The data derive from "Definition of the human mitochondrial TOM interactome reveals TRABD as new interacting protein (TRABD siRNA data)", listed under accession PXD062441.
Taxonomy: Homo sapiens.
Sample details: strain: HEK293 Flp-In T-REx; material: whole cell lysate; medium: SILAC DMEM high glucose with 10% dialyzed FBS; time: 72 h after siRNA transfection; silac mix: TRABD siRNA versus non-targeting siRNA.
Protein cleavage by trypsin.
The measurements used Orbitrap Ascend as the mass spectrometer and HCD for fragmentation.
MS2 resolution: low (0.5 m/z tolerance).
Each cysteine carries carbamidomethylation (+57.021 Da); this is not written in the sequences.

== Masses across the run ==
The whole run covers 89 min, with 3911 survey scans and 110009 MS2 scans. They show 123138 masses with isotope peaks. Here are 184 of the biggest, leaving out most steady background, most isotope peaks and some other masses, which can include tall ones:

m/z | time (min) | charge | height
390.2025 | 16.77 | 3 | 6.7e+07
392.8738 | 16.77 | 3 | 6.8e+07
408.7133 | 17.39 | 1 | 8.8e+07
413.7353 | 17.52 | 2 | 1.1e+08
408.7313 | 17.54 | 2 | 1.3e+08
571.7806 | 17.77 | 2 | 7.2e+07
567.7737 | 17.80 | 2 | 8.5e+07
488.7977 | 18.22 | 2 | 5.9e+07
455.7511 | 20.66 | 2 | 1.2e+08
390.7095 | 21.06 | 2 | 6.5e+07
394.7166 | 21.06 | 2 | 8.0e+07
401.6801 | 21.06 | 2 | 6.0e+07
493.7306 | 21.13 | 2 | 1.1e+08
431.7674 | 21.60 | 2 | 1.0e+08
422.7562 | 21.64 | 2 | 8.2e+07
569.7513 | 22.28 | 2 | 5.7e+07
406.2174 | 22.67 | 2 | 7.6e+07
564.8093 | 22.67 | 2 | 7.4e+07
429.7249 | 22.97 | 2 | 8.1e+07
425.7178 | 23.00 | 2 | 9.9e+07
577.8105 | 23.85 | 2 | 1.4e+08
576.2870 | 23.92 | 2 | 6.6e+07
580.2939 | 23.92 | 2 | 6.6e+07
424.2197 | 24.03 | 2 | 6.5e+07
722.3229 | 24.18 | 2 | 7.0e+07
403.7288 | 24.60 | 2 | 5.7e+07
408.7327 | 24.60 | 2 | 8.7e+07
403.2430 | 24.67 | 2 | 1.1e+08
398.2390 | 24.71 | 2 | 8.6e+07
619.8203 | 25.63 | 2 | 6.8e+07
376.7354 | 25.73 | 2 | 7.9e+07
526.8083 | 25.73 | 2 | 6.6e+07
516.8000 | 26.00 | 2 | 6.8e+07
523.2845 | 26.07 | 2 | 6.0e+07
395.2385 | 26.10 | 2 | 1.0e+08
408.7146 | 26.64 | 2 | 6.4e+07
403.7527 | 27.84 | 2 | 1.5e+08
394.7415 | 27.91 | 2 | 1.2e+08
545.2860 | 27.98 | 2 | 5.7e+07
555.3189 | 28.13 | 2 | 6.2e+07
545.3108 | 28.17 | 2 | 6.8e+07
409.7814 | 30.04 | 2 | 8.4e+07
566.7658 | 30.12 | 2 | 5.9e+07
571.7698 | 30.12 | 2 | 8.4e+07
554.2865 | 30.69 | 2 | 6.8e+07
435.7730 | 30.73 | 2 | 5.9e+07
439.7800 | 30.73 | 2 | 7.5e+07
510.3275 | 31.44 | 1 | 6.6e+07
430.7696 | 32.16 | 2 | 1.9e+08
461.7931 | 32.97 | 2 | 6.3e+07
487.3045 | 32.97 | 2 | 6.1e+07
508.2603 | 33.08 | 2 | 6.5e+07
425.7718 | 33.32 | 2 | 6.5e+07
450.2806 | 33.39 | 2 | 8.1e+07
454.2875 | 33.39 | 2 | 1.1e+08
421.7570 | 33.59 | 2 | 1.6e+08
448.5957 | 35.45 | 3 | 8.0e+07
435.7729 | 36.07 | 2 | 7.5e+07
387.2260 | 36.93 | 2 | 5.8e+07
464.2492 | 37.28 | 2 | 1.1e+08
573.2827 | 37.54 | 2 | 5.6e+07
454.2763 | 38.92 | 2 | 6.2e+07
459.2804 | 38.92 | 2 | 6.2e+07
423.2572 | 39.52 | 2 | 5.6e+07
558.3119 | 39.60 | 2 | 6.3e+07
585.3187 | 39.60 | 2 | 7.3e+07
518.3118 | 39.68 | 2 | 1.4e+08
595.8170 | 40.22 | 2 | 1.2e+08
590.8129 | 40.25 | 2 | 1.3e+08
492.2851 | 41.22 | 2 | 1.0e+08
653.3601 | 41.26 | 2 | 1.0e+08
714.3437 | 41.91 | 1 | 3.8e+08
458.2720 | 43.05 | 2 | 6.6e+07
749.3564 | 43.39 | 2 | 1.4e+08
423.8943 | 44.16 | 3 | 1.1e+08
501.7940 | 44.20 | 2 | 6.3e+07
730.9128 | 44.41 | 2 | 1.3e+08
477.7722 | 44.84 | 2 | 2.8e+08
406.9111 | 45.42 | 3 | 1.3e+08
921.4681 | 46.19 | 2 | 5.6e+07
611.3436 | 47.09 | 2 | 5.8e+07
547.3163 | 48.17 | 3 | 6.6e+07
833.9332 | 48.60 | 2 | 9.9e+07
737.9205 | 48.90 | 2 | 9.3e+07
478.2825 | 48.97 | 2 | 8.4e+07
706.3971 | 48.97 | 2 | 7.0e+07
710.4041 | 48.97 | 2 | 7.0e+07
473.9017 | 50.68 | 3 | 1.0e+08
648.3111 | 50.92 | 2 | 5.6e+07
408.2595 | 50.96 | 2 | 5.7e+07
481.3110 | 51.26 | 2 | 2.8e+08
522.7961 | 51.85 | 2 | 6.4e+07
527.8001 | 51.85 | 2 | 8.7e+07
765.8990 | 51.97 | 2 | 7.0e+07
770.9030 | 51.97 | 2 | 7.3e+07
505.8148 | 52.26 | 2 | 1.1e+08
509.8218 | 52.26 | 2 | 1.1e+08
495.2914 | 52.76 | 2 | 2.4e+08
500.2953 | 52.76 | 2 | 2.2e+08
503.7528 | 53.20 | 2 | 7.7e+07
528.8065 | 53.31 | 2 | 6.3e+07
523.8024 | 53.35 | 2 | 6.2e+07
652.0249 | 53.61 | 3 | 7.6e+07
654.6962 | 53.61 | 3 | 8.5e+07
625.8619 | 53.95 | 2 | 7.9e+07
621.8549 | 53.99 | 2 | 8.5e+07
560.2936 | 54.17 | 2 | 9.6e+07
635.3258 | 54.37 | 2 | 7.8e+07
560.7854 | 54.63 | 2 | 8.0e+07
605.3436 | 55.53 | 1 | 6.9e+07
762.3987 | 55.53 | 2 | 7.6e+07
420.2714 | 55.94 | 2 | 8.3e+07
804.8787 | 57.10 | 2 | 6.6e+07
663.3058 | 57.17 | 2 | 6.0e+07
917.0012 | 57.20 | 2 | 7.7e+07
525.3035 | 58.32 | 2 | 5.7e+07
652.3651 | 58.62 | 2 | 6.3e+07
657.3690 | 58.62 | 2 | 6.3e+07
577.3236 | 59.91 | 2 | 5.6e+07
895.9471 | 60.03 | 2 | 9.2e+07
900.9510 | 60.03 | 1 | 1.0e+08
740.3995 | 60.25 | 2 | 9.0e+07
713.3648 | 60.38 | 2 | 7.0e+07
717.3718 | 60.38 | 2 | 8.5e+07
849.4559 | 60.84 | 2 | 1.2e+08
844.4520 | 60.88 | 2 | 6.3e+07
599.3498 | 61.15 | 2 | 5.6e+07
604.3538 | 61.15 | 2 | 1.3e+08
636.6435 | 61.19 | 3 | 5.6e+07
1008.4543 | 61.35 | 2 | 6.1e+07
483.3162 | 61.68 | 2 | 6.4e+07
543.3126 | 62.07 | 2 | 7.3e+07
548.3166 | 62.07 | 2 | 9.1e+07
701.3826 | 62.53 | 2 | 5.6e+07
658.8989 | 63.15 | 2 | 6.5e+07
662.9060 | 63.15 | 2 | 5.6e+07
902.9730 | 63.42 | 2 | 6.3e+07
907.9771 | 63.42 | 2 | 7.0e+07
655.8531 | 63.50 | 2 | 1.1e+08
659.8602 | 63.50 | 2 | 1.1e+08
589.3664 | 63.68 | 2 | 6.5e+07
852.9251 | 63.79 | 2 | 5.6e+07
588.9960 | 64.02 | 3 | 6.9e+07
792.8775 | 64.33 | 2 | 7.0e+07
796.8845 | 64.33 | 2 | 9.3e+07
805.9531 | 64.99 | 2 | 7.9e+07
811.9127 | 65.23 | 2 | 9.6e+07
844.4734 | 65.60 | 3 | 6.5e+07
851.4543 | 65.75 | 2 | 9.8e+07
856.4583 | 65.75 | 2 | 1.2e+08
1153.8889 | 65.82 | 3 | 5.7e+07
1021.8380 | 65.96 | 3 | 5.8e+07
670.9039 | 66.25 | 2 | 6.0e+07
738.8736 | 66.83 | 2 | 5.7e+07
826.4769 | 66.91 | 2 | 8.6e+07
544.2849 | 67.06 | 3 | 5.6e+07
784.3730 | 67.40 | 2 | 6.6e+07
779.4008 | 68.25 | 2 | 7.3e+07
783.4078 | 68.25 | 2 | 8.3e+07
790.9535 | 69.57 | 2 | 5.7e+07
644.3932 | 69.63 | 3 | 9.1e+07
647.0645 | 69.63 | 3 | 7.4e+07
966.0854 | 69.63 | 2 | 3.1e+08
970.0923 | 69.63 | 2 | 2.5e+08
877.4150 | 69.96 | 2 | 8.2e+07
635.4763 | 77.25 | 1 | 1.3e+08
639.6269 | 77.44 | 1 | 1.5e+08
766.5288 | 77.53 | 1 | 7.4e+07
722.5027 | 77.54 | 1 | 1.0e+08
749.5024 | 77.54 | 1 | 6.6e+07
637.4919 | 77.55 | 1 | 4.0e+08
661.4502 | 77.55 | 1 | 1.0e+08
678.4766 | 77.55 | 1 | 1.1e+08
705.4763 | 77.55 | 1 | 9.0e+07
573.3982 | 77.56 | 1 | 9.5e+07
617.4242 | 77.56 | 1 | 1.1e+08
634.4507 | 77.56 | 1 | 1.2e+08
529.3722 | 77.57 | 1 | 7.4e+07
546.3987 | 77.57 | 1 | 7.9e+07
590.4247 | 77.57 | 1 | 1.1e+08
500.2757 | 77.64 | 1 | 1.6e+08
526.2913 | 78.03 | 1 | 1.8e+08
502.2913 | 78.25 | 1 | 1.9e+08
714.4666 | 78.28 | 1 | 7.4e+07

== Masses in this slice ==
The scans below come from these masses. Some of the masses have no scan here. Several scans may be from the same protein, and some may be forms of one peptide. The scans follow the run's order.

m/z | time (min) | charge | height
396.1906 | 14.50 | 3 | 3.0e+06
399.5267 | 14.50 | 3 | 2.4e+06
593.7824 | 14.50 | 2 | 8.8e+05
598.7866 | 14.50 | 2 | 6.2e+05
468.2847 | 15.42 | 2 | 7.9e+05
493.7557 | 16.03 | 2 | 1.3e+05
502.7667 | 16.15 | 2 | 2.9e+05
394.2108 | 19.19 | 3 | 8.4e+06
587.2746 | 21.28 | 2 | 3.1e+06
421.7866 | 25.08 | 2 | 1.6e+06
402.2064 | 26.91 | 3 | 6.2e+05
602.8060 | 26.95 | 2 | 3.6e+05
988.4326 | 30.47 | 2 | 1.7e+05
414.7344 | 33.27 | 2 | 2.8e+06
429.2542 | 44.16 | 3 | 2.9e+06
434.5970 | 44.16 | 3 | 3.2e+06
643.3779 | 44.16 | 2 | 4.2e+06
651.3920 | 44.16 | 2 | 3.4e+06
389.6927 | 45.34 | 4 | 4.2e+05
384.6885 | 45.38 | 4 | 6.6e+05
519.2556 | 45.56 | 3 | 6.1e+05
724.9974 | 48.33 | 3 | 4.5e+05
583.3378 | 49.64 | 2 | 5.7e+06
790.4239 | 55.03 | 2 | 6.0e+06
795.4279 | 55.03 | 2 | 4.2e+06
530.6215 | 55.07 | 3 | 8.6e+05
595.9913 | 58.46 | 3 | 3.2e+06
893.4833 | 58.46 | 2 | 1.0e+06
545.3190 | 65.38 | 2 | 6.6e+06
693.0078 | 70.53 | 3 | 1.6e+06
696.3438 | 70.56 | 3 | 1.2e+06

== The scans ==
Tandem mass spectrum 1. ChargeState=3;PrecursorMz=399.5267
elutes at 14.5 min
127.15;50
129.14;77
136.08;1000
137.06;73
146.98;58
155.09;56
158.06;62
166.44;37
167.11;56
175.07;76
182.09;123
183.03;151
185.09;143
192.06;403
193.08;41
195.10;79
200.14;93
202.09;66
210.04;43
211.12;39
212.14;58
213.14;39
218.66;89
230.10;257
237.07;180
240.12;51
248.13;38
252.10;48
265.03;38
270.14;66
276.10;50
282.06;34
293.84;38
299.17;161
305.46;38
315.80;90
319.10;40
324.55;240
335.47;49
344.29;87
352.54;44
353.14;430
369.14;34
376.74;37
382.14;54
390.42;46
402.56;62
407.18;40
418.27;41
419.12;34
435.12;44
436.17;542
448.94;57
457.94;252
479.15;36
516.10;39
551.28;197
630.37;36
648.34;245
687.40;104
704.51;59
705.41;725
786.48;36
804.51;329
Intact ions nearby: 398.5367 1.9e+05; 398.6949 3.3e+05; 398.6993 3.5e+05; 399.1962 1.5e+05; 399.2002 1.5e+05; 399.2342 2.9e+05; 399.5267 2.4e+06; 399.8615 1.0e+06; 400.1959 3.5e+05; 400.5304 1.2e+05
Interpreted peaks: 136.08 (Imm-Y), 185.09 (y1), 218.66 (y3^2), 237.07 (a2), 265.03 (b2), 299.17 (y2), 315.80 (y5-H2O^2), 324.55 (y5^2), 344.29 (y6-H2O^2), 353.14 (y6^2), 436.17 (y3), 457.94 (y8-H2O^2), 551.28 (y4), 648.34 (y5), 687.40 (y6-H2O), 705.41 (y6), 804.51 (y7)
Likeliest peptide: YTQVGPDHNR[Label:13C(6)15N(4)]
Match confidence: high, 99%
Lower-ranked matches: none found
From: ATP-dependent RNA helicase A (DHX9, Q08211)

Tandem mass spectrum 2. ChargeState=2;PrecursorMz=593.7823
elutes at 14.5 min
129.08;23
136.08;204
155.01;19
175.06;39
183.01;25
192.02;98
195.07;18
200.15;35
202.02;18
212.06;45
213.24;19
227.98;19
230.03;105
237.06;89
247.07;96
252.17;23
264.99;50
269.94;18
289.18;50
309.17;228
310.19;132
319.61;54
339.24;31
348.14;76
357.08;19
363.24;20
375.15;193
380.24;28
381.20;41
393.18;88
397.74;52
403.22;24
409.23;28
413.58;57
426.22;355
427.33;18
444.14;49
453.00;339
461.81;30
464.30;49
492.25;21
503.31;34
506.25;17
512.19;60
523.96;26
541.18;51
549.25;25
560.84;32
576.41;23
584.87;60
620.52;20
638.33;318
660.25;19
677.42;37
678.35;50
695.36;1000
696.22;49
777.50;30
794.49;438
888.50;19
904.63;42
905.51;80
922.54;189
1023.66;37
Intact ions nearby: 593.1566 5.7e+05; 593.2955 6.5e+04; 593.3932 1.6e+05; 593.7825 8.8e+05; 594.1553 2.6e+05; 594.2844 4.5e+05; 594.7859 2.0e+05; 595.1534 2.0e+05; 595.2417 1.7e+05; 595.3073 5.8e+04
Compared with scan 1, this peptide measures about 10.01 Da lighter. Recurring here: scan 1's b2. Moved by the same mass: scan 1's y1 to 175.06, y2 to 289.18, y3 to 426.22, y4 to 541.18, y5 to 638.33.
Interpreted peaks: 175.06 (y1), 237.06 (a2), 247.07 (b2-H2O), 264.99 (b2), 289.18 (y2), 348.14 (y6^2), 375.15 (b3-H2O), 393.18 (b3), 397.74 (y7^2), 409.23 (y3-NH3), 426.22 (y3), 427.33 (y3 M+1), 453.00 (y8-H2O^2), 461.81 (y8^2), 464.30 (a4), 492.25 (b4), 541.18 (y4), 549.25 (b5), 584.87 (prec-H2O^2), 638.33 (y5), 677.42 (y6-H2O), 678.35 (y6-NH3), 695.36 (y6), 696.22 (y6 M+1), 794.49 (y7), 905.51 (y8-NH3), 922.54 (y8), 1023.66 (y9)
Likeliest peptide: YTQVGPDHNR
Match confidence: high, 99%
Lower-ranked matches: none found
From: ATP-dependent RNA helicase A (DHX9, Q08211)

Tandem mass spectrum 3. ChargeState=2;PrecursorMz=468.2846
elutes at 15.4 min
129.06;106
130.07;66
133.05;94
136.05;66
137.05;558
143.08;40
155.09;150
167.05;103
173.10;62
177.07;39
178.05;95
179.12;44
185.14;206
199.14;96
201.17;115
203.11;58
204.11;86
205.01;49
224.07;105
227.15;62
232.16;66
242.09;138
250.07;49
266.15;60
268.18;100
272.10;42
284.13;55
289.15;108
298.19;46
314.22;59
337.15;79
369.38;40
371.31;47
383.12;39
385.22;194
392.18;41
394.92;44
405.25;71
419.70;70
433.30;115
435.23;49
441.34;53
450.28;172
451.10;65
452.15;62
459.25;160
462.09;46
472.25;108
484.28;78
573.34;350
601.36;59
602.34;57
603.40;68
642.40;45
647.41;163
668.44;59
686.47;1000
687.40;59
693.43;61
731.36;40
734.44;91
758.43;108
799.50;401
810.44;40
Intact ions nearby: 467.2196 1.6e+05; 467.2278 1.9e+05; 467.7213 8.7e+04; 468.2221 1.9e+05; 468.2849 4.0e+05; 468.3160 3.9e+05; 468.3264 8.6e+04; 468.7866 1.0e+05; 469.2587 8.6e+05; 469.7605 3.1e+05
Interpreted peaks: 167.05 (y1-H2O), 185.14 (y1), 224.07 (y2-H2O), 232.16 (b2-H2O), 242.09 (y2), 371.31 (y3), 459.25 (prec-H2O^2), 472.25 (y4), 573.34 (y5), 668.44 (y6-H2O), 686.47 (y6), 687.40 (y6 M+1), 734.44 (b7-NH3), 799.50 (y7)
Likeliest peptide: K[Label:13C(6)15N(2)]ILTTEGR[Label:13C(6)15N(4)]
Match confidence: high, 99%
Lower-ranked matches: none found
From: ATP-dependent RNA helicase A (DHX9, Q08211)

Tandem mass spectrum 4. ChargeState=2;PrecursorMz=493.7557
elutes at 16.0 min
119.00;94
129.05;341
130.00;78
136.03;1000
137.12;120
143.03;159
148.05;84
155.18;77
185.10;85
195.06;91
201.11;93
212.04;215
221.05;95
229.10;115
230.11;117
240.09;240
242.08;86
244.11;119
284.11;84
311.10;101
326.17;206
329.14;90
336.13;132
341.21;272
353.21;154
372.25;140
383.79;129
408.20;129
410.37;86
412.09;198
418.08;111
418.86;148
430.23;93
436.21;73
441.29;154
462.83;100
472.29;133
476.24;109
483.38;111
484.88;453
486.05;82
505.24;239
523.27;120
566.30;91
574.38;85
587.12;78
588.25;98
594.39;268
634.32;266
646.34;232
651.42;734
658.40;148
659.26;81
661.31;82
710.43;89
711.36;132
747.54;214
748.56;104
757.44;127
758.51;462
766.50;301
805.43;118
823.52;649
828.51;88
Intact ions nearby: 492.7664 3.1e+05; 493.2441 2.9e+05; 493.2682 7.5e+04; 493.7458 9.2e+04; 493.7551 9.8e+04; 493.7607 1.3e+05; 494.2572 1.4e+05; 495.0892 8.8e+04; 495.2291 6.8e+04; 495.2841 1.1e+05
Interpreted peaks: 129.05 (y1-H2O), 221.05 (b2), 244.11 (y2), 326.17 (y6^2), 336.13 (b3), 341.21 (y3), 383.79 (y7^2), 472.29 (b5-H2O), 484.88 (prec-H2O^2), 594.39 (y5), 646.34 (b6), 651.42 (y6), 766.50 (y7), 805.43 (y8-H2O), 823.52 (y8)
Likeliest peptide: YGDGPRPPK
Match confidence: high, 99%
Lower-ranked matches: none found
From: ATP-dependent RNA helicase A (DHX9, Q08211)

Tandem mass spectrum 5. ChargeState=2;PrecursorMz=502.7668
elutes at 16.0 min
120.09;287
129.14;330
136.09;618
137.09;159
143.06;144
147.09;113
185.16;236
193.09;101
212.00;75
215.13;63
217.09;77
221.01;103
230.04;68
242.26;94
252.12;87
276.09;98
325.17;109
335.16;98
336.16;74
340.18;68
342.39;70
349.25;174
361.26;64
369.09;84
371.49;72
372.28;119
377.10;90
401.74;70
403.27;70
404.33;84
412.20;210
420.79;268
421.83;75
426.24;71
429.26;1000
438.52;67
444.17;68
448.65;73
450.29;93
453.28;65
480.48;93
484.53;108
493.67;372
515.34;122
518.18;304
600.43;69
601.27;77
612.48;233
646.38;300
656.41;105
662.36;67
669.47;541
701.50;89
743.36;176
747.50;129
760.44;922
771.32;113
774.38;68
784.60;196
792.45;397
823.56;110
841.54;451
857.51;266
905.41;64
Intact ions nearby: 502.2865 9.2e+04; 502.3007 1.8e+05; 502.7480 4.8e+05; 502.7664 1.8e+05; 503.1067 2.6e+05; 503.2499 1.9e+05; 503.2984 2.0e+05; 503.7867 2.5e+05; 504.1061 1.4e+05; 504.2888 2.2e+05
Compared with scan 4, the neutral mass is about 18.02 Da heavier. Shared peaks include that scan's b2 and b3. Shifted by that mass: that scan's y5 to 612.48, y6 to 669.47, y7 to 784.60, y8 to 841.54.
Interpreted peaks: 193.09 (a2), 221.01 (b2), 252.12 (y2), 336.16 (b3), 349.25 (y3), 493.67 (prec-H2O^2), 515.34 (y4), 612.48 (y5), 656.41 (b6), 669.47 (y6), 784.60 (y7), 823.56 (y8-H2O), 841.54 (y8)
Likeliest peptide: YGDGPR[Label:13C(6)15N(4)]PPK[Label:13C(6)15N(2)]
Match confidence: high, 99%
Lower-ranked matches: none found
From: ATP-dependent RNA helicase A (DHX9, Q08211)

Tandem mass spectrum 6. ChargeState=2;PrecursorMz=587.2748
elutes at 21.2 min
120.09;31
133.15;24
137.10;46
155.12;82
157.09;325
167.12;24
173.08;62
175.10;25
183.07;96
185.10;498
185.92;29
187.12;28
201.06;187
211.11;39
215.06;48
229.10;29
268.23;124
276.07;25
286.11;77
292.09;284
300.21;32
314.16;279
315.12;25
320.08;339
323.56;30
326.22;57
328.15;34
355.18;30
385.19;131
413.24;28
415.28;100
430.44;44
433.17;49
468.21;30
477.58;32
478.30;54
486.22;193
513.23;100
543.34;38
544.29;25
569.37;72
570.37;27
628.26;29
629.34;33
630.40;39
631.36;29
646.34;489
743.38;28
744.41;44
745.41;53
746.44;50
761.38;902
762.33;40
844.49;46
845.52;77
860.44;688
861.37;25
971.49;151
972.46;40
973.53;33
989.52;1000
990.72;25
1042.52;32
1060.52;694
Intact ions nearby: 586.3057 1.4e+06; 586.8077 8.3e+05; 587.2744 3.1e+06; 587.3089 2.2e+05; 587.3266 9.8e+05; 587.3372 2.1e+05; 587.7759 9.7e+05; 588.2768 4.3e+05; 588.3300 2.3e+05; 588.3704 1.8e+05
Interpreted peaks: 157.09 (a2), 185.10 (y1 or b2), 314.16 (y2 or b3), 385.19 (y3), 413.24 (b4), 468.21 (y4-H2O), 486.22 (y4), 628.26 (y5-H2O), 629.34 (y5-NH3), 646.34 (y5), 743.38 (y6-H2O), 744.41 (y6-NH3), 761.38 (y6), 762.33 (y6 M+1), 860.44 (y7), 861.37 (y7 M+1), 971.49 (b9-H2O or y8-H2O), 989.52 (y8), 990.72 (y8 M+1), 1042.52 (y9-H2O), 1060.52 (y9)
Likeliest peptide: IAEVDCTAER[Label:13C(6)15N(4)]
Match confidence: high, 99%
Lower-ranked matches: none found
From: Thioredoxin domain-containing protein 5 (TXNDC5, Q8NBS9)

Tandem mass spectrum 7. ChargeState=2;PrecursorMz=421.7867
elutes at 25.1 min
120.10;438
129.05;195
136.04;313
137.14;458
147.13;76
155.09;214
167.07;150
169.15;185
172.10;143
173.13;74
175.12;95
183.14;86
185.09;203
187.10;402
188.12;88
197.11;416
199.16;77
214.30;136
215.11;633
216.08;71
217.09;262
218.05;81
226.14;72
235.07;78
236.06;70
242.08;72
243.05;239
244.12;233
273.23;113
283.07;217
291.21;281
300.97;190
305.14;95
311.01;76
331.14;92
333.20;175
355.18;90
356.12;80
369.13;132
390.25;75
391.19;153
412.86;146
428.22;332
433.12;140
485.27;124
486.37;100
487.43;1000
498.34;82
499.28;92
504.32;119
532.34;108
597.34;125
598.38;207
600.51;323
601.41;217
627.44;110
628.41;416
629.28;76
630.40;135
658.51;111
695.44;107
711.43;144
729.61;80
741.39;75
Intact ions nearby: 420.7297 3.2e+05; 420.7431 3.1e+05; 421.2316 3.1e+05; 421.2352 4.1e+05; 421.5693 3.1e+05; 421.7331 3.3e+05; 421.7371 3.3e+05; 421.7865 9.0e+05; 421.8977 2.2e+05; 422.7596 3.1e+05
Interpreted peaks: 137.14 (y1-H2O), 155.09 (y1), 215.11 (a2), 243.05 (b2), 273.23 (y2-H2O), 291.21 (y2), 300.97 (y5^2), 390.25 (y3), 412.86 (prec-H2O^2), 487.43 (y4), 600.51 (y5)
Likeliest peptide: ELLPVK[Label:13C(6)15N(2)]K[Label:13C(6)15N(2)]
Match confidence: high, 99%
Lower-ranked matches: none found
From: ATP-dependent RNA helicase A (DHX9, Q08211)

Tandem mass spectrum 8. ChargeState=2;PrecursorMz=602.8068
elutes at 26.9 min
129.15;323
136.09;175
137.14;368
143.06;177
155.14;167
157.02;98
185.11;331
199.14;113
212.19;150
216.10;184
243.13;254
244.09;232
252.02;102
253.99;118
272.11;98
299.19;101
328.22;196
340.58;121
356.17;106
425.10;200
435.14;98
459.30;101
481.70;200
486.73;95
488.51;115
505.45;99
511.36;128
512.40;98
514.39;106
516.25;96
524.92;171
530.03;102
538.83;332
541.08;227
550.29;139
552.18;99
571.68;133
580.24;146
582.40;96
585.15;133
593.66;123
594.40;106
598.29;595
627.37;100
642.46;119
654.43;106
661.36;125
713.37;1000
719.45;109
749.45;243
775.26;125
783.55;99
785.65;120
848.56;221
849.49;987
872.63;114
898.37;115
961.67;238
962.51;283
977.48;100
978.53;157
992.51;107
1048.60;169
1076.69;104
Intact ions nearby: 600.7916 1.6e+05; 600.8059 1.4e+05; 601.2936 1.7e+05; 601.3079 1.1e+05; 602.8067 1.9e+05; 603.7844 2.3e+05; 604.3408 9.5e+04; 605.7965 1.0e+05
Interpreted peaks: 129.15 (b2), 136.09 (Imm-Y), 185.11 (y1), 243.13 (b3), 272.11 (y2), 328.22 (a4), 356.17 (b4), 435.14 (y3), 538.83 (y8^2), 598.29 (y4), 713.37 (y5), 849.49 (y6), 962.51 (y7), 1076.69 (y8)
Likeliest peptide: GANLK[Label:13C(6)15N(2)]DYYSR[Label:13C(6)15N(4)]
Match confidence: high, 99%
Lower-ranked matches: none found
From: ATP-dependent RNA helicase A (DHX9, Q08211)

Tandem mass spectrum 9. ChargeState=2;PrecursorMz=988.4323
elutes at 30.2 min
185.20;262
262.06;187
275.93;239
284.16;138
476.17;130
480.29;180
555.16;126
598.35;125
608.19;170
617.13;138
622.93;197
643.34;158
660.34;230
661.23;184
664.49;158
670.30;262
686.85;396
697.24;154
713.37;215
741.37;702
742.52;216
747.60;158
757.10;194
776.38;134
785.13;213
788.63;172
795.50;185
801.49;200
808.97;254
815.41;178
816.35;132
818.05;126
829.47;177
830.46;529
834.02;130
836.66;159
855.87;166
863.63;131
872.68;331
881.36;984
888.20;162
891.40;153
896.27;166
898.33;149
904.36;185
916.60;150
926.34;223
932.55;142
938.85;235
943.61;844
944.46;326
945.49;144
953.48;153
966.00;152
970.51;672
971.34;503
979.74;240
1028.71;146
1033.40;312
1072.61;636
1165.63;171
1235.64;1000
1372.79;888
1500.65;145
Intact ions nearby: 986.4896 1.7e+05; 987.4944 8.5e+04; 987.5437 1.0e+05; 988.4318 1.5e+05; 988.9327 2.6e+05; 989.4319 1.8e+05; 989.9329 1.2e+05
Interpreted peaks: 185.20 (y1), 284.16 (y2), 476.17 (b4), 670.30 (y6), 686.85 (y11^2), 713.37 (a6), 741.37 (b6), 742.52 (b6 M+1), 801.49 (y13^2), 830.46 (y7), 872.68 (y14-H2O^2), 881.36 (y14^2), 904.36 (b7), 943.61 (y8), 944.46 (y8 M+1), 979.74 (prec-H2O^2), 1033.40 (b8), 1072.61 (y9), 1235.64 (y10), 1372.79 (y11), 1500.65 (y12)
Likeliest peptide: VDCTQHYELCSGNQVR[Label:13C(6)15N(4)]
Match confidence: high, 99%
Lower-ranked matches: none found
From: Thioredoxin domain-containing protein 5 (TXNDC5, Q8NBS9)

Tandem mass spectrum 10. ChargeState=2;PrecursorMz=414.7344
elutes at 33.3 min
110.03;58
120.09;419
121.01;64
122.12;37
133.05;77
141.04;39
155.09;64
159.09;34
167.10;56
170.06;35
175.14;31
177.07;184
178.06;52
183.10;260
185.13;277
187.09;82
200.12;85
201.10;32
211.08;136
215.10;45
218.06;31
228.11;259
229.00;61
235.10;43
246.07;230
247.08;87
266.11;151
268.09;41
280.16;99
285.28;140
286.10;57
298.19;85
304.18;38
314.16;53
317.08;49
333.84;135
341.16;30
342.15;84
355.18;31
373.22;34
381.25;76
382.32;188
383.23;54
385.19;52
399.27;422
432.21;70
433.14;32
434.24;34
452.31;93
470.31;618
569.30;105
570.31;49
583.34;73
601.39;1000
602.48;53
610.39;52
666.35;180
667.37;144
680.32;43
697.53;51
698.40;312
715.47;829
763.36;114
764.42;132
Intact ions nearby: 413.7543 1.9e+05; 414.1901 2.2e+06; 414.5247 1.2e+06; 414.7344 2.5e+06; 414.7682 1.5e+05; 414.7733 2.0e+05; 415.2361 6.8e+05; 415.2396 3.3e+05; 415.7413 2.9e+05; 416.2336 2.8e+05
Interpreted peaks: 167.10 (y1-H2O), 185.13 (y1), 200.12 (a2), 211.08 (b2-NH3), 228.11 (b2), 280.16 (y2-H2O), 298.19 (y2), 341.16 (b3-H2O), 342.15 (b3-NH3), 381.25 (y3-H2O), 382.32 (y3-NH3), 383.23 (y3-NH3 M+1), 399.27 (y3), 452.31 (y4-H2O), 470.31 (y4), 583.34 (y5-H2O), 601.39 (y5), 602.48 (y5 M+1), 698.40 (y6-NH3), 715.47 (y6)
Likeliest peptide: LNMATLR[Label:13C(6)15N(4)]
Match confidence: high, 99%
Lower-ranked matches: none found
From: ATP-dependent RNA helicase A (DHX9, Q08211)

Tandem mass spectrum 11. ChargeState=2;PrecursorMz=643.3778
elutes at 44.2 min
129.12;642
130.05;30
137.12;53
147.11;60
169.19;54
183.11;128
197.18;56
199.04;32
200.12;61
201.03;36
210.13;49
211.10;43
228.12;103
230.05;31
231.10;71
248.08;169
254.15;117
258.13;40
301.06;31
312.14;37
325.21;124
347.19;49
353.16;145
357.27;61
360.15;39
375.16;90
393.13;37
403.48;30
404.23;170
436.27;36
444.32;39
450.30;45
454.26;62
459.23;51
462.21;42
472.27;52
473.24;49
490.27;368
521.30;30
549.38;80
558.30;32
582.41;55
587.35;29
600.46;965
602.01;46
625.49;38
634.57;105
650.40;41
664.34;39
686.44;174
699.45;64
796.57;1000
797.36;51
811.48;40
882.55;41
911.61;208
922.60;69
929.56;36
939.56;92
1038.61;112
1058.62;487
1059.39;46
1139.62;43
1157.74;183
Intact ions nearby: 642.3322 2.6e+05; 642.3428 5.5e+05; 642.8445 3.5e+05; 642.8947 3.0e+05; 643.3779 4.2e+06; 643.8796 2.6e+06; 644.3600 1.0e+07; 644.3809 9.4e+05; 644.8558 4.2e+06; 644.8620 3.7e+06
Interpreted peaks: 129.12 (y1-H2O), 147.11 (y1), 200.12 (a2), 210.13 (b2-H2O), 228.12 (b2), 231.10 (y2-NH3), 248.08 (y2), 357.27 (b3-H2O), 375.16 (b3), 404.23 (y4), 462.21 (a4), 472.27 (b4-H2O), 490.27 (b4), 582.41 (y6-H2O), 587.35 (b5), 600.46 (y6), 634.57 (prec-H2O^2), 686.44 (b6), 699.45 (y7), 796.57 (y8), 882.55 (b8), 911.61 (y9), 922.60 (b9-NH3), 939.56 (b9), 1038.61 (b10), 1058.62 (y10), 1157.74 (y11)
Likeliest peptide: KVFDPVPVGVTK
Match confidence: high, 99%
Lower-ranked matches: none found
From: ATP-dependent RNA helicase A (DHX9, Q08211)

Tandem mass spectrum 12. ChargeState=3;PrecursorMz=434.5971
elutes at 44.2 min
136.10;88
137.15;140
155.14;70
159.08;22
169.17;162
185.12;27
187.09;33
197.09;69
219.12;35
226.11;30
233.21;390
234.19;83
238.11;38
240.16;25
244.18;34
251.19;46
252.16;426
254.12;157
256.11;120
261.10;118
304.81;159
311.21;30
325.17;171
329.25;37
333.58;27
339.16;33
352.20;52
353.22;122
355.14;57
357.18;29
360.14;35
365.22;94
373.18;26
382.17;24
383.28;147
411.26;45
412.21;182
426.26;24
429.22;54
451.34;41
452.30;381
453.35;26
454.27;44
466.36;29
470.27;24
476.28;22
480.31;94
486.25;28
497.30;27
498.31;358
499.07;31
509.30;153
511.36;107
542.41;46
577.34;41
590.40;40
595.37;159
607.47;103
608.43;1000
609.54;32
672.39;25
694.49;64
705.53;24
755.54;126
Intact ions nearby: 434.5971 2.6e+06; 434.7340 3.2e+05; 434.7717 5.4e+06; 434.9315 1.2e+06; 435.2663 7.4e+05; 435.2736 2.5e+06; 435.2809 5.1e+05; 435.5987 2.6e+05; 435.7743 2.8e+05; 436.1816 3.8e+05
Interpreted peaks: 137.15 (y1-H2O), 155.14 (y1), 256.11 (y2), 304.81 (y6^2), 365.22 (b3-H2O), 383.28 (b3), 412.21 (y4), 480.31 (b4-H2O), 498.31 (b4), 511.36 (y5), 577.34 (b5-H2O), 595.37 (b5), 608.43 (y6), 609.54 (y6 M+1), 694.49 (b6)
Likeliest peptide: K[Label:13C(6)15N(2)]VFDPVPVGVTK[Label:13C(6)15N(2)]
Match confidence: high, 99%
Lower-ranked matches: none found
From: ATP-dependent RNA helicase A (DHX9, Q08211)

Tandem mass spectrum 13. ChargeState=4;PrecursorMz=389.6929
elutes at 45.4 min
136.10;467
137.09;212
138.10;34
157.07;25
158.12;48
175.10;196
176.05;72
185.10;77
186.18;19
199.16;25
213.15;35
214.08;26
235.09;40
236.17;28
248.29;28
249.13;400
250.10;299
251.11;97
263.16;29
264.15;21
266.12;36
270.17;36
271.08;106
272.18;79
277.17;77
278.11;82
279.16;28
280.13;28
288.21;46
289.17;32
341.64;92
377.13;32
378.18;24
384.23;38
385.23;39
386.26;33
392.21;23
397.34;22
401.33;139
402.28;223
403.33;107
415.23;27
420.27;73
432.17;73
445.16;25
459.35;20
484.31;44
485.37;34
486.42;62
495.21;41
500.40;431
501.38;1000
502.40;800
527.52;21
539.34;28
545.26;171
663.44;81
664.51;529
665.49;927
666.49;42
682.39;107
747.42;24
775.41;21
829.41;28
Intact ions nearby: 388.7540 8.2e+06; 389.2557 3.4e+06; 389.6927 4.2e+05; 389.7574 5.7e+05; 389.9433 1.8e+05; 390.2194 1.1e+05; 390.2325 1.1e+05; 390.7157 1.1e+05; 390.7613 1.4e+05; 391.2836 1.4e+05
Interpreted peaks: 185.10 (y1), 249.13 (b2-NH3), 266.12 (b2), 341.64 (y5^2), 402.28 (b4-H2O), 420.27 (b4), 432.17 (y3), 495.21 (y7^2), 545.26 (y4), 682.39 (y5), 829.41 (y6)
Likeliest peptide: VR[Label:13C(6)15N(4)]PGFCFHLCSR[Label:13C(6)15N(4)]
Match confidence: high, 99%
Lower-ranked matches: none found
From: ATP-dependent RNA helicase A (DHX9, Q08211)

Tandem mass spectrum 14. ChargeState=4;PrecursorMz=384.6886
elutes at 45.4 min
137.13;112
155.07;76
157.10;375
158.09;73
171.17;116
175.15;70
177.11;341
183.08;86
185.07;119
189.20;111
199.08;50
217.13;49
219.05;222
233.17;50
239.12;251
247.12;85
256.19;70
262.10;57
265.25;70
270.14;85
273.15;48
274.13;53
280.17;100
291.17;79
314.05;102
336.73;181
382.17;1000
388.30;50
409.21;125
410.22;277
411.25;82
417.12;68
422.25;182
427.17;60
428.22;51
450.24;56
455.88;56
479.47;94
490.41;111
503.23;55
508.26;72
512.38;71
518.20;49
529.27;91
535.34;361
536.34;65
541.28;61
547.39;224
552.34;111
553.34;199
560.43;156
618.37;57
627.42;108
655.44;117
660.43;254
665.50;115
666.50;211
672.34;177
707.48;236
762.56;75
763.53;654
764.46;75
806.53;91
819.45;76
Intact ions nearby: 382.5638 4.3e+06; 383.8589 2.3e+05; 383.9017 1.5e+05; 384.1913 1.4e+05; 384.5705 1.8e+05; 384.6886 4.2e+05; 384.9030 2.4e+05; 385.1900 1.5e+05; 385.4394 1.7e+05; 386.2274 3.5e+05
Interpreted peaks: 157.10 (y1-H2O), 175.15 (y1), 177.11 (b3^2), 239.12 (b2-NH3), 256.19 (b2), 262.10 (y2), 336.73 (y5^2), 410.22 (b4 or y6^2), 422.25 (y3), 490.41 (y7^2), 535.34 (y4), 536.34 (y4 M+1), 672.34 (y5), 819.45 (y6)
Likeliest peptide: VRPGFCFHLCSR
Match confidence: high, 99%
Lower-ranked matches: none found
From: ATP-dependent RNA helicase A (DHX9, Q08211)

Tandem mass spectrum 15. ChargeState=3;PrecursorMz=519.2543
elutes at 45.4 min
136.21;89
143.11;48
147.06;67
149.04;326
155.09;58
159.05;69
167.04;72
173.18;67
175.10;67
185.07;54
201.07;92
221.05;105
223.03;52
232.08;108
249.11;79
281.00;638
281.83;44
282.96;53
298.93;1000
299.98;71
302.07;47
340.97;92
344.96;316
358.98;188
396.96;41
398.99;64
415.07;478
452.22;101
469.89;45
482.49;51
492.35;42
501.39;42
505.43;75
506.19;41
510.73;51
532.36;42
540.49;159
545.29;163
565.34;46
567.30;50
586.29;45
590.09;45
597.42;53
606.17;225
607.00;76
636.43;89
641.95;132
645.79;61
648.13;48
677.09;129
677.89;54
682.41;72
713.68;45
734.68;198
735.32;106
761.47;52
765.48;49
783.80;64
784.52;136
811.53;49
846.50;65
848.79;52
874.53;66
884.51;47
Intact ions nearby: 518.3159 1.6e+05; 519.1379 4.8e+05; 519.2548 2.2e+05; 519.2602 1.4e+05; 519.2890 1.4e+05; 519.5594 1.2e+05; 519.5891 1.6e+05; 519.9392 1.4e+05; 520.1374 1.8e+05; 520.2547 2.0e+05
Same neutral mass as scan 13, in a different charge state and at about the same time. The peaks in common include scan 13's y1, y4 and y5.
Interpreted peaks: 185.07 (y1), 415.07 (y6^2), 545.29 (y4), 567.30 (b5), 597.42 (y9^2), 645.79 (y10^2), 682.41 (y5), 874.53 (b7)
Likeliest peptide: VR[Label:13C(6)15N(4)]PGFCFHLCSR[Label:13C(6)15N(4)]
Match confidence: high, 99%
Lower-ranked matches: none found
From: ATP-dependent RNA helicase A (DHX9, Q08211)

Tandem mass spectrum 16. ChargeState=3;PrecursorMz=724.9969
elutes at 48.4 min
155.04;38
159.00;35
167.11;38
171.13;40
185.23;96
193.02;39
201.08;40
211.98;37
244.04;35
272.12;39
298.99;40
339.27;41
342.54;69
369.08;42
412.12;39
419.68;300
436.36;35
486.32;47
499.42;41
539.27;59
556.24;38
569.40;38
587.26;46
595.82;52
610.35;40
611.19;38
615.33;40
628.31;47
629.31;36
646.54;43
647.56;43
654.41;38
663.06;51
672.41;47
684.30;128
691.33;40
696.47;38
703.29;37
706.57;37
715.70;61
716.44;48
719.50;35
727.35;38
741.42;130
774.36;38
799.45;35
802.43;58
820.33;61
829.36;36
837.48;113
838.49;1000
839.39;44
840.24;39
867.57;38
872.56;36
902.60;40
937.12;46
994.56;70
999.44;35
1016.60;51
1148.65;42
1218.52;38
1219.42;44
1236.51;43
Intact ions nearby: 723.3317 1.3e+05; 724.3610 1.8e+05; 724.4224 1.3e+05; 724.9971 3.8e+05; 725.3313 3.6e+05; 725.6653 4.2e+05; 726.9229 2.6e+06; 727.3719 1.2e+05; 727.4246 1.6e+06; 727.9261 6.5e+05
Interpreted peaks: 159.00 (Imm-W), 185.23 (y1), 201.08 (b2), 419.68 (y7^2), 486.32 (y3), 569.40 (y4-H2O), 587.26 (y4), 628.31 (b6-NH3), 684.30 (y5), 727.35 (b7-NH3), 741.42 (y6), 838.49 (y7), 839.39 (y7 M+1), 872.56 (b9), 994.56 (y9), 1016.60 (b11), 1236.51 (b13)
Likeliest peptide: AENNSEVGASGYGVPGPTWDR[Label:13C(6)15N(4)]
Match confidence: high, 99%
Lower-ranked matches: none found
From: ATP-dependent RNA helicase A (DHX9, Q08211)

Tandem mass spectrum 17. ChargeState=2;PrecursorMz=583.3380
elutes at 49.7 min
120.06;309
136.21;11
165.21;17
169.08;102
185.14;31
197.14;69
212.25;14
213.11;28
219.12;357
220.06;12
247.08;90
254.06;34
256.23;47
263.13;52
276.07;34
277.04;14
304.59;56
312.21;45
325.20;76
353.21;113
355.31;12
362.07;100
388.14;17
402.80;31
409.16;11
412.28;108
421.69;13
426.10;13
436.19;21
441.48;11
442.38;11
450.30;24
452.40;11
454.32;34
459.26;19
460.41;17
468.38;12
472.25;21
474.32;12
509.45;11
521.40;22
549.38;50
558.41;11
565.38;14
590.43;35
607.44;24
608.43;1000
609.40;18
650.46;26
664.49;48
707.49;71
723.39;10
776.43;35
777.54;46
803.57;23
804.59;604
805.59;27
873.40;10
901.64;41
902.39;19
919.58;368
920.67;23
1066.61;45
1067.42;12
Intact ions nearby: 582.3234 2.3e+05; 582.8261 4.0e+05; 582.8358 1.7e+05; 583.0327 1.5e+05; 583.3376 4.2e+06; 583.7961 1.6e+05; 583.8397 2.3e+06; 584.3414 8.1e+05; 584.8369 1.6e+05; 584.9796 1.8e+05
Compared with scan 12, the neutral mass is about 136.11 Da lighter. The peaks in common include that scan's y2, y4 and y6. Shifted by that mass: scan 12's b3 to 247.08 (b2 here), b4 to 362.07 (b3 here).
Interpreted peaks: 120.06 (Imm-F), 219.12 (a2), 247.08 (b2), 256.23 (y2), 355.31 (y3), 362.07 (b3), 402.80 (y8^2), 412.28 (y4), 590.43 (y6-H2O), 608.43 (y6), 609.40 (y6 M+1), 707.49 (y7), 804.59 (y8), 805.59 (y8 M+1), 901.64 (y9-H2O), 919.58 (y9), 920.67 (y9 M+1), 1066.61 (y10), 1067.42 (y10 M+1)
Likeliest peptide: VFDPVPVGVTK[Label:13C(6)15N(2)]
Match confidence: high, 99%
Lower-ranked matches: none found
From: ATP-dependent RNA helicase A (DHX9, Q08211)

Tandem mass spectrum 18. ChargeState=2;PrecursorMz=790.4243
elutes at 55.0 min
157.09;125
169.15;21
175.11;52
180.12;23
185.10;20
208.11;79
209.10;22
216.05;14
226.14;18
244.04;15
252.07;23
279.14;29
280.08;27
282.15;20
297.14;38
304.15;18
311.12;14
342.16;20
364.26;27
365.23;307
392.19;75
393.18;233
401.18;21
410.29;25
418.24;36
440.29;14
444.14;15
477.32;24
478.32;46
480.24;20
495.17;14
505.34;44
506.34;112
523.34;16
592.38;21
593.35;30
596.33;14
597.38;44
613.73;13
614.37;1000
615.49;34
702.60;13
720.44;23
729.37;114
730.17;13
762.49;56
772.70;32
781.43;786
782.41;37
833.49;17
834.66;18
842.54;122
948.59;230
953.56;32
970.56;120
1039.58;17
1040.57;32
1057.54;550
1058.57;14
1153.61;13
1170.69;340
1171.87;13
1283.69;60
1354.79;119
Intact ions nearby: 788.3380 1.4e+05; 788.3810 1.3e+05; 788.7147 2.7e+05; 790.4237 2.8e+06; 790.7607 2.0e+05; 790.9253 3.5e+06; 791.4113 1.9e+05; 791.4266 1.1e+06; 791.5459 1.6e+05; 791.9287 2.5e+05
Interpreted peaks: 157.09 (y1-H2O), 175.11 (y1), 208.11 (b2-H2O), 226.14 (b2), 279.14 (b3-H2O), 297.14 (b3), 304.15 (y2), 392.19 (b4-H2O), 393.18 (b4-NH3), 401.18 (y3-NH3), 410.29 (b4), 418.24 (y3), 505.34 (b5-H2O), 506.34 (b5-NH3), 523.34 (b5), 592.38 (b6-H2O), 593.35 (b6-NH3), 597.38 (y5-NH3), 614.37 (y5), 615.49 (y5 M+1), 720.44 (b7-H2O), 729.37 (y6), 781.43 (prec-H2O^2), 833.49 (b8-H2O), 842.54 (y7), 948.59 (b9-H2O), 953.56 (y8-NH3), 970.56 (y8), 1039.58 (y9-H2O), 1040.57 (y9-NH3), 1057.54 (y9), 1058.57 (y9 M+1), 1170.69 (y10), 1171.87 (y10 M+1), 1283.69 (y11), 1354.79 (y12)
Likeliest peptide: QPAIISQLDPVNER
Match confidence: high, 99%
Lower-ranked matches: none found
From: ATP-dependent RNA helicase A (DHX9, Q08211)

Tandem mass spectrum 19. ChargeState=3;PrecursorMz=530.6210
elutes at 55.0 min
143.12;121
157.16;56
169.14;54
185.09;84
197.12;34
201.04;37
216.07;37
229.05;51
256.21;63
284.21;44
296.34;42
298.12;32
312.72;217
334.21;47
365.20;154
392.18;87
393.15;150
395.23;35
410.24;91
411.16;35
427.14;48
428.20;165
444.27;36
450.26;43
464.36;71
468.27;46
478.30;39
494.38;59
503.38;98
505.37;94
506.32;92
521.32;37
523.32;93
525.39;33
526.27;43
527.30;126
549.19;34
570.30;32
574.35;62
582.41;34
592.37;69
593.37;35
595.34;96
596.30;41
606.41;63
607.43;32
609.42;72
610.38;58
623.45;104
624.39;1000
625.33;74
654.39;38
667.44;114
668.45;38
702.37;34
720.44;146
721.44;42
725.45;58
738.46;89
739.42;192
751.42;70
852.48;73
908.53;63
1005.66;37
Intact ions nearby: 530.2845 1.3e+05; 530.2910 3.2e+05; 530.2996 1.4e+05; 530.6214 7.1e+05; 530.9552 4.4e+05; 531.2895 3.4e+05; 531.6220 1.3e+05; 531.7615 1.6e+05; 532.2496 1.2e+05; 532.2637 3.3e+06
Against scan 18, the neutral mass is about 10.01 Da heavier. The peaks in common include scan 18's b4 and b5. Shifted by that mass: scan 18's y1 to 185.09, y3 to 428.20, y5 to 624.39, y6 to 739.42, y7 to 852.48.
Interpreted peaks: 185.09 (y1), 312.72 (y5^2), 392.18 (b4-H2O), 393.15 (b4-NH3), 410.24 (b4), 428.20 (y3), 505.37 (b5-H2O), 523.32 (b5), 527.30 (y4), 592.37 (b6-H2O), 606.41 (y5-H2O), 607.43 (y5-H2O M+1), 624.39 (y5), 625.33 (y5 M+1), 720.44 (b7-H2O), 721.44 (b7-H2O M+1), 738.46 (b7), 739.42 (y6), 852.48 (y7)
Likeliest peptide: QPAIISQLDPVNER[Label:13C(6)15N(4)]
Match confidence: high, 99%
Lower-ranked matches: none found
From: ATP-dependent RNA helicase A (DHX9, Q08211)

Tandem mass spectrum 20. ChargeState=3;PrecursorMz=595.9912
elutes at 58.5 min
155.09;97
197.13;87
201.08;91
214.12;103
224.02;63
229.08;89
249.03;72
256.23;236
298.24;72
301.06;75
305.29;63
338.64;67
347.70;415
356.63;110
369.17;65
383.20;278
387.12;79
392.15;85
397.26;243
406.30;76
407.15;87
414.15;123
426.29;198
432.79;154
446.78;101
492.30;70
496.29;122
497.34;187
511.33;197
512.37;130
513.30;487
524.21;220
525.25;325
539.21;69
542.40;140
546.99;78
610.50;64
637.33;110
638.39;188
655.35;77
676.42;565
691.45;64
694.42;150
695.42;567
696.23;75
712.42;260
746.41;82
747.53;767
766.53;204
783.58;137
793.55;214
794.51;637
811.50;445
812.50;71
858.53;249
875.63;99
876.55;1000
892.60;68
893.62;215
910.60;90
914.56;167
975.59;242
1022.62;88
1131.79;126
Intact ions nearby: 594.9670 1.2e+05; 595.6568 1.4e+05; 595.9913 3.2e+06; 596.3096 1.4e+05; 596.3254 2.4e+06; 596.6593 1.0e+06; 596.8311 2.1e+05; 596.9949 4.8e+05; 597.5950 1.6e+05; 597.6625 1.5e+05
Interpreted peaks: 155.09 (y1), 214.12 (a2 or y4^2), 256.23 (y2), 338.64 (y6^2), 369.17 (y3), 406.30 (b7^2), 426.29 (y4), 446.78 (b8-H2O^2), 496.29 (y5-NH3), 511.33 (b9-H2O^2), 513.30 (y5), 524.21 (b4-H2O), 525.25 (b4-NH3), 542.40 (b4), 546.99 (b10-H2O^2), 637.33 (b11^2 or b5-H2O), 638.39 (b5-NH3), 655.35 (b5), 676.42 (y6), 691.45 (y13^2), 694.42 (b6-H2O), 695.42 (b6-NH3), 696.23 (b6-NH3 M+1), 712.42 (b6), 747.53 (y7), 793.55 (b7-H2O), 794.51 (b7-NH3), 811.50 (b7), 812.50 (b7 M+1), 858.53 (y8-H2O), 876.55 (y8), 892.60 (b8-H2O), 910.60 (b8), 975.59 (y9), 1022.62 (b9-NH3), 1131.79 (y11)
Likeliest peptide: QLYHLGVVEAYSGLTK[Label:13C(6)15N(2)]
Match confidence: high, 99%
Lower-ranked matches: none found
From: ATP-dependent RNA helicase A (DHX9, Q08211)

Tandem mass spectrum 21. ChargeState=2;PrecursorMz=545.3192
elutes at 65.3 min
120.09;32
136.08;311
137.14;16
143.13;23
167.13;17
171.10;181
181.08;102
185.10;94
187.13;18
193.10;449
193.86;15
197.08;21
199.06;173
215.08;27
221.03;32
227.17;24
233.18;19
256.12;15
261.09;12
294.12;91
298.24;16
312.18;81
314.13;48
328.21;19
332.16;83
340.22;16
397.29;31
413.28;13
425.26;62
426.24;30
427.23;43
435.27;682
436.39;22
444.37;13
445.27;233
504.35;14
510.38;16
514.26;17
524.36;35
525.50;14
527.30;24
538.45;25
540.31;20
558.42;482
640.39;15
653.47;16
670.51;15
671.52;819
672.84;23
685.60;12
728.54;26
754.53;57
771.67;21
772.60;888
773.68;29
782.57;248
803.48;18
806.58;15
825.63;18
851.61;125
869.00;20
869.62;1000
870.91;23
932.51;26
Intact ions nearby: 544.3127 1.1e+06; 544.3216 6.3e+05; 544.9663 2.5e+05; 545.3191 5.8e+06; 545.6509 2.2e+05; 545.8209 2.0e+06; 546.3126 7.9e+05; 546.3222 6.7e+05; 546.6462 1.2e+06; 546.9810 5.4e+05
Interpreted peaks: 120.09 (Imm-F), 136.08 (Imm-Y), 185.10 (y1), 193.10 (a2), 221.03 (b2), 314.13 (y2-H2O), 332.16 (y2), 427.23 (y3-H2O), 435.27 (y7^2), 445.27 (y3), 558.42 (y4), 671.52 (y5), 754.53 (y6-H2O), 772.60 (y6), 773.68 (y6 M+1), 851.61 (y7-H2O), 869.62 (y7)
Likeliest peptide: GYPTLLLFR[Label:13C(6)15N(4)]
Match confidence: high, 99%
Lower-ranked matches: none found
From: Thioredoxin domain-containing protein 5 (TXNDC5, Q8NBS9)

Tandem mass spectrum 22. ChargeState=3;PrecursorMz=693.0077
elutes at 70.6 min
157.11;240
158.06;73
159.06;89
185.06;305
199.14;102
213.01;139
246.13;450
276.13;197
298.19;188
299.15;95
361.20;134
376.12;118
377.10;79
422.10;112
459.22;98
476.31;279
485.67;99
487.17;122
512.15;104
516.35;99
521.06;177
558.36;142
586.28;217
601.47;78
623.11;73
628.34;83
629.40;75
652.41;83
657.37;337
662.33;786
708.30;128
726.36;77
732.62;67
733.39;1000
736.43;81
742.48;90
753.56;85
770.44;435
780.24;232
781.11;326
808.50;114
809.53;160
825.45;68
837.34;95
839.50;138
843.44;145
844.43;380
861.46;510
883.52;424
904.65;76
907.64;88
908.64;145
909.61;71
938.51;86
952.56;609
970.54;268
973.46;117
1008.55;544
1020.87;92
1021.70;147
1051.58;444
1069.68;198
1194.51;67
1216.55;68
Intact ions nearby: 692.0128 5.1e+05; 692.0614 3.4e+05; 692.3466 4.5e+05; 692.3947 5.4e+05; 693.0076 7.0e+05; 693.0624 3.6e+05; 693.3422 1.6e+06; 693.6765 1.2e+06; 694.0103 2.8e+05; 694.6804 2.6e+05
Interpreted peaks: 157.11 (y1-H2O), 159.06 (Imm-W), 246.13 (y2), 361.20 (y3), 459.22 (y4-NH3 or a4), 476.31 (y4), 485.67 (b9^2), 487.17 (b4), 558.36 (a5), 586.28 (b5), 657.37 (b6), 662.33 (y5), 708.30 (b13^2), 733.39 (y6), 742.48 (a7), 770.44 (b7), 843.44 (y7-H2O), 844.43 (y7-NH3), 861.46 (y7), 883.52 (b8), 907.64 (b16-H2O^2), 970.54 (b9), 1008.55 (y8), 1051.58 (b10-H2O), 1069.68 (b10), 1194.51 (y10), 1216.55 (b11)
Likeliest peptide: FSDHVALLSVFQAWDDAR
Match confidence: high, 99%
Lower-ranked matches: none found
From: ATP-dependent RNA helicase A (DHX9, Q08211)

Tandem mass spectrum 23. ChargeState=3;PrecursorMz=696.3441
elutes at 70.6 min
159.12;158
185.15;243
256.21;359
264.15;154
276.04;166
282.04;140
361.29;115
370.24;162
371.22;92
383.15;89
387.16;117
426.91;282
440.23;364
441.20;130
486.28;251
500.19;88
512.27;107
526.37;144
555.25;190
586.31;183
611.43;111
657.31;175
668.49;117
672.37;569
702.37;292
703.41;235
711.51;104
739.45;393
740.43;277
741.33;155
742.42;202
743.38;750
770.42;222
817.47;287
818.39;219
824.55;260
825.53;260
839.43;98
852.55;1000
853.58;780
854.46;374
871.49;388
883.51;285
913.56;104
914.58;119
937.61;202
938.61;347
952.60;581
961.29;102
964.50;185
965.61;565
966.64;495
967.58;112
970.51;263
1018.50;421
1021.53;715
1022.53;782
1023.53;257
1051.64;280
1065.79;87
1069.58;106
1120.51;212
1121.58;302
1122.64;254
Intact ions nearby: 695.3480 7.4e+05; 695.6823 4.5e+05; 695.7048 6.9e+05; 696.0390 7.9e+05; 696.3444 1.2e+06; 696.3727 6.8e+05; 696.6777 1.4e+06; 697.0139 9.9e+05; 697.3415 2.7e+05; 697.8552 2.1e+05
Against scan 22, the neutral mass is about 10.01 Da heavier. Recurring here: scan 22's b5, b6, b7, b8 and b10. Moved by the same mass: that scan's y2 to 256.21, y3 to 371.22, y4 to 486.28, y5 to 672.37, y6 to 743.38.
Interpreted peaks: 159.12 (Imm-W), 185.15 (y1), 256.21 (y2), 371.22 (y3), 486.28 (y4), 526.37 (b10-H2O^2), 586.31 (b5), 657.31 (b6), 672.37 (y5), 742.42 (a7 or y13-H2O^2), 743.38 (y6), 770.42 (b7), 871.49 (y7), 883.51 (b8), 970.51 (b9 or y17^2), 1018.50 (y8), 1051.64 (b10-H2O), 1069.58 (b10)
Likeliest peptide: FSDHVALLSVFQAWDDAR[Label:13C(6)15N(4)]
Match confidence: high, 99%
Lower-ranked matches: none found
From: ATP-dependent RNA helicase A (DHX9, Q08211)

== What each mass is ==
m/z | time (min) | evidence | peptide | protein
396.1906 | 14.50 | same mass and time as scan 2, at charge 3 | YTQVGPDHNR | DHX9
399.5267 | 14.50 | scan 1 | YTQVGPDHNR[Label:13C(6)15N(4)] | DHX9
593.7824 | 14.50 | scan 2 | YTQVGPDHNR | DHX9
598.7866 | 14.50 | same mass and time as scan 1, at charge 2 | YTQVGPDHNR[Label:13C(6)15N(4)] | DHX9
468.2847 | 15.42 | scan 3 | K[Label:13C(6)15N(2)]ILTTEGR[Label:13C(6)15N(4)] | DHX9
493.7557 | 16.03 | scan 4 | YGDGPRPPK | DHX9
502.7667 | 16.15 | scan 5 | YGDGPR[Label:13C(6)15N(4)]PPK[Label:13C(6)15N(2)] | DHX9
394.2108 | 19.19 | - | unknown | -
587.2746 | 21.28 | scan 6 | IAEVDCTAER[Label:13C(6)15N(4)] | TXNDC5
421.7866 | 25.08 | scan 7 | ELLPVK[Label:13C(6)15N(2)]K[Label:13C(6)15N(2)] | DHX9
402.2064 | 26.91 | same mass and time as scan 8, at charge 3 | GANLK[Label:13C(6)15N(2)]DYYSR[Label:13C(6)15N(4)] | DHX9
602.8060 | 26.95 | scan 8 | GANLK[Label:13C(6)15N(2)]DYYSR[Label:13C(6)15N(4)] | DHX9
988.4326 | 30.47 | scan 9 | VDCTQHYELCSGNQVR[Label:13C(6)15N(4)] | TXNDC5
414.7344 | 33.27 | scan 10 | LNMATLR[Label:13C(6)15N(4)] | DHX9
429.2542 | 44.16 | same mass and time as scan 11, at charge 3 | KVFDPVPVGVTK | DHX9
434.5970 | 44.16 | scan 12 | K[Label:13C(6)15N(2)]VFDPVPVGVTK[Label:13C(6)15N(2)] | DHX9
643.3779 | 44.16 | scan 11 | KVFDPVPVGVTK | DHX9
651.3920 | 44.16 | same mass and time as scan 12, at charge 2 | K[Label:13C(6)15N(2)]VFDPVPVGVTK[Label:13C(6)15N(2)] | DHX9
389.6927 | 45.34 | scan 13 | VR[Label:13C(6)15N(4)]PGFCFHLCSR[Label:13C(6)15N(4)] | DHX9
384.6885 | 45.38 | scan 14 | VRPGFCFHLCSR | DHX9
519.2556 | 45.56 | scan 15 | VR[Label:13C(6)15N(4)]PGFCFHLCSR[Label:13C(6)15N(4)] | DHX9
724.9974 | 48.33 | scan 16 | AENNSEVGASGYGVPGPTWDR[Label:13C(6)15N(4)] | DHX9
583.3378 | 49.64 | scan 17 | VFDPVPVGVTK[Label:13C(6)15N(2)] | DHX9
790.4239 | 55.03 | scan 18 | QPAIISQLDPVNER | DHX9
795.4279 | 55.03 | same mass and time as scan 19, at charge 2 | QPAIISQLDPVNER[Label:13C(6)15N(4)] | DHX9
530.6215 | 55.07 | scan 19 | QPAIISQLDPVNER[Label:13C(6)15N(4)] | DHX9
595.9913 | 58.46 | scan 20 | QLYHLGVVEAYSGLTK[Label:13C(6)15N(2)] | DHX9
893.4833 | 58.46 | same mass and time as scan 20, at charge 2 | QLYHLGVVEAYSGLTK[Label:13C(6)15N(2)] | DHX9
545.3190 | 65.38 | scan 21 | GYPTLLLFR[Label:13C(6)15N(4)] | TXNDC5
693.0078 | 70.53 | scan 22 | FSDHVALLSVFQAWDDAR | DHX9
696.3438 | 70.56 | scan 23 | FSDHVALLSVFQAWDDAR[Label:13C(6)15N(4)] | DHX9

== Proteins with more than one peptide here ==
- Scans 1, 2, 3, 4, 5, 7, 8, 10, 11, 12, 13, 14, 15, 16, 17, 18, 19, 20, 22 and 23: 13 peptides of ATP-dependent RNA helicase A (DHX9, Q08211). These scans cover residues 121-151, 200-209, 249-264, 386-392, 697-708, 768-779, 912-929, 945-951, 1011-1018, 1117-1130 and 1155-1163 of its 1270 residues.
- Scans 6, 9 and 21: 3 peptides of Thioredoxin domain-containing protein 5 (TXNDC5, Q8NBS9). These scans cover residues 245-260, 376-385 and 395-403 of its 432 residues.